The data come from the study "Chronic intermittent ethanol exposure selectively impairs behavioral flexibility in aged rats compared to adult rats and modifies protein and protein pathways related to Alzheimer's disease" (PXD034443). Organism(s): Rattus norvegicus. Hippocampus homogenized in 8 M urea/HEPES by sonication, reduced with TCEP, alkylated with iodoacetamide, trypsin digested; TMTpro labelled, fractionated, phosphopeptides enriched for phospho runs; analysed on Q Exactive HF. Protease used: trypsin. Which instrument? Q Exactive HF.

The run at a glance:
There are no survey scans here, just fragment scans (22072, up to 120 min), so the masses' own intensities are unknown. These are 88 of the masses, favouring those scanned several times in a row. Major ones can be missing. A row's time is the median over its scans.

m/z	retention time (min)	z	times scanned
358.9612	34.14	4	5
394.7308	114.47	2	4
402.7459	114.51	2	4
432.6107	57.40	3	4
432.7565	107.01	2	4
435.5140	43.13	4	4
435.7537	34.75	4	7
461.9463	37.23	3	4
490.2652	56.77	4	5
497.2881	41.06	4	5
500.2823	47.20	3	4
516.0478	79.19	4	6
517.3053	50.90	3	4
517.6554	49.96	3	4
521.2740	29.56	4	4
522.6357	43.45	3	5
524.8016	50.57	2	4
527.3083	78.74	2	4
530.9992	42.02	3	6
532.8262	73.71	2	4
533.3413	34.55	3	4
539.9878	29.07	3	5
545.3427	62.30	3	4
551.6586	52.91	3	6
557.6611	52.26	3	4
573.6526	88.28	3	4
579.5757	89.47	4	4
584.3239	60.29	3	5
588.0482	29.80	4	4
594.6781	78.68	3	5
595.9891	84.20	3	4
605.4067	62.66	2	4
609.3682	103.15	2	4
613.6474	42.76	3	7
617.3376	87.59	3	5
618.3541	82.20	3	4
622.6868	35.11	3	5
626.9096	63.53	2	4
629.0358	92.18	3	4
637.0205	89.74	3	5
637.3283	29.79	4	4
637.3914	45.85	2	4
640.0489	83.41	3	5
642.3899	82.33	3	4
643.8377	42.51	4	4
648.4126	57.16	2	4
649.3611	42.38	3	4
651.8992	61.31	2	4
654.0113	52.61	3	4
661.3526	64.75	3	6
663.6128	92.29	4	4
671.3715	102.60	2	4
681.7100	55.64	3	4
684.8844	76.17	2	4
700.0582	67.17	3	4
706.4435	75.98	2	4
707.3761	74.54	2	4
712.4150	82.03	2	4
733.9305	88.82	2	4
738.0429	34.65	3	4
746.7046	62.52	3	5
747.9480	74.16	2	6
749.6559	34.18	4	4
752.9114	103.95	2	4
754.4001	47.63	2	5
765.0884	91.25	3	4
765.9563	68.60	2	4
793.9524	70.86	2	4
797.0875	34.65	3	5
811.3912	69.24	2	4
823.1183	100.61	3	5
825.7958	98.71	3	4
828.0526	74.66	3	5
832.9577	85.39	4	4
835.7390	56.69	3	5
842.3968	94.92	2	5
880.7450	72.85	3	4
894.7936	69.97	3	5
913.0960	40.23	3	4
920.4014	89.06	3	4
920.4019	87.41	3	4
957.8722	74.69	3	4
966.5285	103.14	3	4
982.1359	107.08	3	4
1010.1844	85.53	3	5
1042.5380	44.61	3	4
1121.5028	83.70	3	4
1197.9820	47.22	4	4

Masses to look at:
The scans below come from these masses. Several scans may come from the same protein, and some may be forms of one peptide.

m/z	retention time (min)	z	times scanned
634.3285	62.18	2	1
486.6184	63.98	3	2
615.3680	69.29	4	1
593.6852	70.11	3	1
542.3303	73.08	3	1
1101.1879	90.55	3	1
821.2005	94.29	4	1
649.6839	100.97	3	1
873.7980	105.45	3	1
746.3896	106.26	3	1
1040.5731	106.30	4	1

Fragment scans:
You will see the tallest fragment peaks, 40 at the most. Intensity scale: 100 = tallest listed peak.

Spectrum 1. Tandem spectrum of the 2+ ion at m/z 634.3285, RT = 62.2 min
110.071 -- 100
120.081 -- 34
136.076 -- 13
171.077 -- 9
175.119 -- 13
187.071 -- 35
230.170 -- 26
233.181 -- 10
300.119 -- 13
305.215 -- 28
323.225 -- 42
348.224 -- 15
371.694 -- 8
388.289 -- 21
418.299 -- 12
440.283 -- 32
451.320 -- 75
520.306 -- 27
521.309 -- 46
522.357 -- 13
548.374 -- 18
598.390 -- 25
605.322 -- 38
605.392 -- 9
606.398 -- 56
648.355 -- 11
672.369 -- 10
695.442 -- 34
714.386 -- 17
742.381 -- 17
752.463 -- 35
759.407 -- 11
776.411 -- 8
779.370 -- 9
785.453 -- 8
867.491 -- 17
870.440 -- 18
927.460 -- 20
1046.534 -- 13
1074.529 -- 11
Hits:
1. (+42.01)-AGETDGPFK(+304.21), near certain
Ion assignments: 451.320 = y1, 598.390 = y2, 695.442 = y3, 752.463 = y4, 867.491 = y5, 171.077 = b2, 300.119 = b3, 120.081 = Imm-F, 305.215 = intact tag

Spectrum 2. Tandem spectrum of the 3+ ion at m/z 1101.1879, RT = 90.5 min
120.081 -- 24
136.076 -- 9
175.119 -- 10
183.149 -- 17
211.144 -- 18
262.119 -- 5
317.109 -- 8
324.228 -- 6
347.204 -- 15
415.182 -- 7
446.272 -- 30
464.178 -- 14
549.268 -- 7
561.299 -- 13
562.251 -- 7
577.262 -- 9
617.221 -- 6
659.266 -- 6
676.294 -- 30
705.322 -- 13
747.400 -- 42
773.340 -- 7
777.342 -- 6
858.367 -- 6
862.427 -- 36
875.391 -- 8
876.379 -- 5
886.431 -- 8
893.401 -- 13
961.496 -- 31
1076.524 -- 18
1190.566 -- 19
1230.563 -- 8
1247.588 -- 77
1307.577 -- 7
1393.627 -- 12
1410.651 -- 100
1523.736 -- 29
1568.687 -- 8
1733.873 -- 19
Hits:
1. FSNDLQSTPSTEFNPLIYGNDVDSVDVATR, near certain
Ion assignments: 175.119 = y1, 347.204 = y3, 446.272 = y4, 561.299 = y5, 747.400 = y7, 862.427 = y8, 961.496 = y9, 1076.524 = y10, 1190.566 = y11, 1247.588 = y12, 1410.651 = y13, 1523.736 = y14, 1733.873 = y16, 464.178 = b4, 577.262 = b5, 705.322 = b6, 893.401 = b8, 1307.577 = b12, 1568.687 = b14, 1230.563 = y12-NH3, 1393.627 = y13-NH3, 875.391 = b8-H2O, 876.379 = b8-NH3, 549.268 = a5, 183.149 = int(PL-CO), 211.144 = int(PL), 262.119 = int(FN), 317.109 = int(SND), 324.228 = int(PLI), 415.182 = int(PSTE), 562.251 = int(PSTEF), 676.294 = int(PSTEFN), 120.081 = Imm-F, 136.076 = Imm-Y

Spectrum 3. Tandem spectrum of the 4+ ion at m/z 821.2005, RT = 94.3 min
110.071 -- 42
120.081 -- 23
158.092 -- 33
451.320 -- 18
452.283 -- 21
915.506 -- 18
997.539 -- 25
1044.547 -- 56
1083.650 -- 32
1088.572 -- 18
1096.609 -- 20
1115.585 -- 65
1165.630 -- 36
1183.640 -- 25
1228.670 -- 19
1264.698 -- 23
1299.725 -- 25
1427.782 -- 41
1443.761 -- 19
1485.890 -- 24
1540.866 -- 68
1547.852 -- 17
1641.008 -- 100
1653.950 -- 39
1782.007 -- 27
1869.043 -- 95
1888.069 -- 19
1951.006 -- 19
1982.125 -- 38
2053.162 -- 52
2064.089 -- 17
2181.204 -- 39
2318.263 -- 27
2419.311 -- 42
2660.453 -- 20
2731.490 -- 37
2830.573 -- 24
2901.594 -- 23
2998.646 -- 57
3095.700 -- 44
Hits:
1. NAPPAVAAAVTHEAISQLLQTDLSEFK(+304.21)R, very likely
Ion assignments: 1083.650 = y6, 1299.725 = y8, 1427.782 = y9, 1540.866 = y10, 1653.950 = y11, 1782.007 = y12, 1869.043 = y13, 1982.125 = y14, 2053.162 = y15, 158.092 = a2, 110.071 = Imm-H, 120.081 = Imm-F

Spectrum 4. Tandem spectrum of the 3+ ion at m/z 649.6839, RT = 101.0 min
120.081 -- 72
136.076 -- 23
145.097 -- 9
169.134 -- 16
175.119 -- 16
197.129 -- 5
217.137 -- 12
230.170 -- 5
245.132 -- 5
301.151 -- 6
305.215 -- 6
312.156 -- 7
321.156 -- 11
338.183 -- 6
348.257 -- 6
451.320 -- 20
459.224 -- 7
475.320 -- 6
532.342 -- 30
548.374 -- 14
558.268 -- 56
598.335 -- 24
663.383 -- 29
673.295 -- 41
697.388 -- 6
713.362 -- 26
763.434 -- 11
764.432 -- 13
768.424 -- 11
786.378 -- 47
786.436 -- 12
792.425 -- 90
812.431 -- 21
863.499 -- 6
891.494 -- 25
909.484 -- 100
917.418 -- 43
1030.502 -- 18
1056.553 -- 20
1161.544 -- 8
Hits:
1. (+304.21)-GLGMEVFPVDFIYR, near certain
Ion assignments: 175.119 = y1, 338.183 = y2, 598.335 = y4, 713.362 = y5, 812.431 = y6, 909.484 = y7, 1056.553 = y8, 475.320 = b2, 532.342 = b3, 663.383 = b4, 792.425 = b5, 891.494 = b6, 321.156 = y2-NH3, 764.432 = a5, 863.499 = a6, 169.134 = int(PV-CO), 197.129 = int(PV), 312.156 = int(PVD), 459.224 = int(FPVD), 120.081 = Imm-F, 136.076 = Imm-Y, 305.215 = intact tag

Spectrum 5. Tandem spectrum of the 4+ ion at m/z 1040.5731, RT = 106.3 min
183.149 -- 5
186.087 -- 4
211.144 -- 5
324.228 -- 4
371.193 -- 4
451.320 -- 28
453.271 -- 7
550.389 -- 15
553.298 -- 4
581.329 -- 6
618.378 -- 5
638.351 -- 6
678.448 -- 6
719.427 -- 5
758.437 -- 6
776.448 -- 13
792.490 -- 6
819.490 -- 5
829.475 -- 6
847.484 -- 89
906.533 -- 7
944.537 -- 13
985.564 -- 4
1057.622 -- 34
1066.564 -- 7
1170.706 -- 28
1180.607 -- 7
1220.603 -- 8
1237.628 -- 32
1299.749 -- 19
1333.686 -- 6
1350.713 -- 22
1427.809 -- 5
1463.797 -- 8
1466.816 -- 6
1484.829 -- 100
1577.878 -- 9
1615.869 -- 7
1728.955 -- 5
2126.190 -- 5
Hits:
1. (+304.21)-LAETGAPLLEQGMIVGQLSLADALIIGNC(+57.02)NNQVK(+304.21), near certain
Ion assignments: 451.320 = y1, 550.389 = y2, 678.448 = y3, 792.490 = y4, 906.533 = y5, 1066.564 = y6, 1180.607 = y7, 1237.628 = y8, 1350.713 = y9, 1463.797 = y10, 618.378 = b3, 719.427 = b4, 776.448 = b5, 847.484 = b6, 944.537 = b7, 1057.622 = b8, 1170.706 = b9, 1299.749 = b10, 1427.809 = b11, 1484.829 = b12, 1615.869 = b13, 1728.955 = b14, 2126.190 = b18, 1220.603 = y8-NH3, 1333.686 = y9-NH3, 758.437 = b5-H2O, 829.475 = b6-H2O, 1466.816 = b12-H2O, 819.490 = a6, 183.149 = int(PL-CO), 186.087 = int(QG), 211.144 = int(PL), 324.228 = int(PLL), 371.193 = int(LEQ), 453.271 = int(PLLE), 581.329 = int(PLLEQ), 638.351 = int(PLLEQG)

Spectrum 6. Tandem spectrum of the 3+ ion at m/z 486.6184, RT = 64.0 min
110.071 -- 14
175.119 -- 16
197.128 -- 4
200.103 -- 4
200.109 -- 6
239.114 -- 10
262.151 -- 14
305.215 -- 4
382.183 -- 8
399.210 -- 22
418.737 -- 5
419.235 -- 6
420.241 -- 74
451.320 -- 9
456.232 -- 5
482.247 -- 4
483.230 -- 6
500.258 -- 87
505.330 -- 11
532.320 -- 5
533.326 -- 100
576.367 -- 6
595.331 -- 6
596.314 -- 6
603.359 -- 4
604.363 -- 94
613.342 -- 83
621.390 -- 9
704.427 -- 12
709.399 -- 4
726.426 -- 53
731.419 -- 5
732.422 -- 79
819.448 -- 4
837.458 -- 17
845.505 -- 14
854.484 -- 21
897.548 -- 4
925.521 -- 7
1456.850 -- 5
Hits:
1. (+304.21)-DIAQLLTHSR, near certain
Ion assignments: 175.119 = y1, 262.151 = y2, 399.210 = y3, 200.109 = y3++, 500.258 = y4, 613.342 = y5, 726.426 = y6, 854.484 = y7, 925.521 = y8, 420.241 = b1, 533.326 = b2, 604.363 = b3, 732.422 = b4, 845.505 = b5, 382.183 = y3-NH3, 482.247 = y4-H2O, 483.230 = y4-NH3, 595.331 = y5-H2O, 596.314 = y5-NH3, 709.399 = y6-NH3, 837.458 = y7-NH3, 418.737 = y7-H2O++, 419.235 = y7-NH3++, 505.330 = a2, 576.367 = a3, 704.427 = a4, 200.103 = int(AQ), 239.114 = int(TH), 110.071 = Imm-H, 305.215 = intact tag

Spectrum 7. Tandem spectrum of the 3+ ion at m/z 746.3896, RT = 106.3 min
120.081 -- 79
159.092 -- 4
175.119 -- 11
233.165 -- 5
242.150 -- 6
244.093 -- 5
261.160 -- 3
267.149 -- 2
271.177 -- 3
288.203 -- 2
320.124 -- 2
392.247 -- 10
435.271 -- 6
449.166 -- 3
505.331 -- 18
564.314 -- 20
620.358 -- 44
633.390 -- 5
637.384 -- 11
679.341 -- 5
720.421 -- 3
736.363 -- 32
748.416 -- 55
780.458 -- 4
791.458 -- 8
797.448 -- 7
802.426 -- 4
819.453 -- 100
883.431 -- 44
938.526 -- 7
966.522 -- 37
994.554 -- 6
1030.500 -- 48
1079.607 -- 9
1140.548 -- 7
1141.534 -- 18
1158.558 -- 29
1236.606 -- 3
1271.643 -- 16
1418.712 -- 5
Hits:
1. (+304.21)-SIDQAFLQFFGDEFLR, near certain
Ion assignments: 175.119 = y1, 288.203 = y2, 435.271 = y3, 564.314 = y4, 679.341 = y5, 736.363 = y6, 883.431 = y7, 1030.500 = y8, 1158.558 = y9, 1271.643 = y10, 1418.712 = y11, 392.247 = b1, 505.331 = b2, 620.358 = b3, 748.416 = b4, 819.453 = b5, 966.522 = b6, 1079.607 = b7, 271.177 = y2-NH3, 1140.548 = y9-H2O, 1141.534 = y9-NH3, 802.426 = b5-NH3, 720.421 = a4, 791.458 = a5, 938.526 = a6, 233.165 = int(FL-CO), 242.150 = int(LQ), 244.093 = int(DQ), 261.160 = int(FL), 320.124 = int(FGD), 449.166 = int(FGDE), 120.081 = Imm-F

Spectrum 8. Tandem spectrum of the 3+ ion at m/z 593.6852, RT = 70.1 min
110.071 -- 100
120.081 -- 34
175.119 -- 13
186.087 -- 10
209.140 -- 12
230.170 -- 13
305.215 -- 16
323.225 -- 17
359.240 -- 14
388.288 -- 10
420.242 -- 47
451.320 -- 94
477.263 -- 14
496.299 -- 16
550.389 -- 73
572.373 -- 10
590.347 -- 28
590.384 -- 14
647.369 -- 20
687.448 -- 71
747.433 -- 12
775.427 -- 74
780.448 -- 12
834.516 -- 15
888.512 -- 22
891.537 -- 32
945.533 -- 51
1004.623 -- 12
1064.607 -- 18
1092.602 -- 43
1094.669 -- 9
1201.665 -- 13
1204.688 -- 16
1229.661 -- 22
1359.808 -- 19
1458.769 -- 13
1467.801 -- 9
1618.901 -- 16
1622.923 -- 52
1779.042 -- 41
Hits:
1. (+304.21)-N(+0.98)GLGQLGFHVK(+304.21), near certain
Ion assignments: 451.320 = y1, 550.389 = y2, 687.448 = y3, 834.516 = y4, 891.537 = y5, 1004.623 = y6, 1359.808 = y10, 420.242 = b1, 477.263 = b2, 590.347 = b3, 647.369 = b4, 775.427 = b5, 888.512 = b6, 945.533 = b7, 1092.602 = b8, 1229.661 = b9, 747.433 = a5, 1064.607 = a8, 1201.665 = a9, 1779.042 = precursor, 186.087 = int(GQ), 110.071 = Imm-H, 120.081 = Imm-F, 305.215 = intact tag

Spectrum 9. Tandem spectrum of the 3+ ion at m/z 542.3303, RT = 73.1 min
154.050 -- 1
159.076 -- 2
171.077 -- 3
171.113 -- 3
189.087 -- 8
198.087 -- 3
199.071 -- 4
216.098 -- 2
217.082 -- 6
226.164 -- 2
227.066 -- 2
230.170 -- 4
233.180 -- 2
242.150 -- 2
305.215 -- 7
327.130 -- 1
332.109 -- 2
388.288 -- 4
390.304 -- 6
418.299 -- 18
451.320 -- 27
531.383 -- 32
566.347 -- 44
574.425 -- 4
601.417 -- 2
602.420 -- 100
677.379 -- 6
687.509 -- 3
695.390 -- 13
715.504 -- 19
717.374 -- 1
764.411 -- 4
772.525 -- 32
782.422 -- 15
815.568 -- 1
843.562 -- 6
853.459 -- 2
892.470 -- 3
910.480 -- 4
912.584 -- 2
Hits:
1. (+304.21)-LALGGLTEDK(+304.21), likely
2. (+304.21)-LALGLGTEDK(+304.21), long shot
Ion assignments, assuming the first: 451.320 = y1, 226.164 = y1++, 566.347 = y2, 695.390 = y3, 418.299 = b1, 602.420 = b3, 677.379 = y3-H2O, 912.584 = b7-H2O, 390.304 = a1, 574.425 = a3, 171.113 = int(LG), 242.150 = int(ALG), 305.215 = intact tag

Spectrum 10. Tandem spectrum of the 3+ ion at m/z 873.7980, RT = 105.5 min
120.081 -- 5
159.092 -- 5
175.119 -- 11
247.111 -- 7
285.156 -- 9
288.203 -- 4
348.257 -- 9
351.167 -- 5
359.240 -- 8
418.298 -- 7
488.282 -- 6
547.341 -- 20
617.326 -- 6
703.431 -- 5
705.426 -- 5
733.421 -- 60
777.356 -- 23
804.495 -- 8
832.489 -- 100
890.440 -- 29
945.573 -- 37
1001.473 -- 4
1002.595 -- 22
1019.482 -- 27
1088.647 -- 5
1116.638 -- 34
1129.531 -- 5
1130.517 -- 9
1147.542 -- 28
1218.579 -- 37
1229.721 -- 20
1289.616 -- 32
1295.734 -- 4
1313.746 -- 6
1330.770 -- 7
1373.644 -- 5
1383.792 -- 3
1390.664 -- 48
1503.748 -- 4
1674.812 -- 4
Hits:
1. (+304.21)-LEWVLGNITAAQELC(+57.02)EEALR, near certain
Ion assignments: 175.119 = y1, 288.203 = y2, 359.240 = y3, 488.282 = y4, 617.326 = y5, 777.356 = y6, 890.440 = y7, 1019.482 = y8, 1147.542 = y9, 1218.579 = y10, 1289.616 = y11, 1390.664 = y12, 1503.748 = y13, 1674.812 = y15, 418.298 = b1, 547.341 = b2, 733.421 = b3, 832.489 = b4, 945.573 = b5, 1002.595 = b6, 1116.638 = b7, 1229.721 = b8, 1330.770 = b9, 1001.473 = y8-H2O, 1129.531 = y9-H2O, 1130.517 = y9-NH3, 1373.644 = y12-NH3, 1313.746 = b9-NH3, 1383.792 = b10-H2O, 705.426 = a3, 804.495 = a4, 1088.647 = a7, 285.156 = int(LGN), 159.092 = Imm-W

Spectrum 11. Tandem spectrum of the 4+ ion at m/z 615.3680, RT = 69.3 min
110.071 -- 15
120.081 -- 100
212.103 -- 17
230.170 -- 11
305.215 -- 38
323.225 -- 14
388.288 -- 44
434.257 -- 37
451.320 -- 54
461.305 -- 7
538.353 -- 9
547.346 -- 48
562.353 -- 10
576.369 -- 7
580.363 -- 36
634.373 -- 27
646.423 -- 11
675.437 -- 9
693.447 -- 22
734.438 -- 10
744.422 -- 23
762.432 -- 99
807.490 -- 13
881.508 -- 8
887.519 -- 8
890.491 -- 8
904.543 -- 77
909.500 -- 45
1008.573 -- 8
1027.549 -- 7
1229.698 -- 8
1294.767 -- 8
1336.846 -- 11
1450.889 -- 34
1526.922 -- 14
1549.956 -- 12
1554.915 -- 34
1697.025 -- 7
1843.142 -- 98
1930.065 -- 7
Hits:
1. (+304.21)-EISQFVNK(+304.21)PNLEK(+304.21), near certain
Ion assignments: 451.320 = y1, 580.363 = y2, 693.447 = y3, 807.490 = y4, 904.543 = y5, 1336.846 = y6, 1450.889 = y7, 1549.956 = y8, 1697.025 = y9, 434.257 = b1, 547.346 = b2, 634.373 = b3, 762.432 = b4, 909.500 = b5, 1008.573 = b6, 1554.915 = b8, 562.353 = y2-H2O, 675.437 = y3-H2O, 887.519 = y5-NH3, 744.422 = b4-H2O, 734.438 = a4, 881.508 = a5, 1526.922 = a8, 212.103 = int(PN), 646.423 = int(VNK(+304.21)), 120.081 = Imm-F, 305.215 = intact tag

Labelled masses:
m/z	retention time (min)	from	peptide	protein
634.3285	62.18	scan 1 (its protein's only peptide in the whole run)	(+42.01)-AGETDGPFK(+304.21)	Mpdu1 (rests on one peptide)
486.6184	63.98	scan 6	(+304.21)-DIAQLLTHSR	Scai
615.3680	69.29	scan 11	(+304.21)-EISQFVNK(+304.21)PNLEK(+304.21)	Golgb1
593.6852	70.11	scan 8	(+304.21)-N(+0.98)GLGQLGFHVK(+304.21)	Sipa1l3
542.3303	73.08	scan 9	(+304.21)-LALGGLTEDK(+304.21) (uncertain)	Golgb1, if the peptide is right
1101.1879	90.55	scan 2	FSNDLQSTPSTEFNPLIYGNDVDSVDVATR	Madd
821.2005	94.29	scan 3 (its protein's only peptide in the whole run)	NAPPAVAAAVTHEAISQLLQTDLSEFK(+304.21)R	Ppm1f (rests on one peptide)
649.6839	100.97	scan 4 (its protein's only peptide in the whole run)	(+304.21)-GLGMEVFPVDFIYR	Cnot1 (rests on one peptide)
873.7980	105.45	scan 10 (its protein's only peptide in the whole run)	(+304.21)-LEWVLGNITAAQELC(+57.02)EEALR	Prpf6 (rests on one peptide)
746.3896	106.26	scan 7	(+304.21)-SIDQAFLQFFGDEFLR	Scai
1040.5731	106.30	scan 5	(+304.21)-LAETGAPLLEQGMIVGQLSLADALIIGNC(+57.02)NNQVK(+304.21)	Scai

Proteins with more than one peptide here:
- Scans 5, 6 and 7: 3 peptides of Protein SCAI (Scai, A0A8I6GB80). These scans cover residues 257-290 and 514-539 of its 607 residues.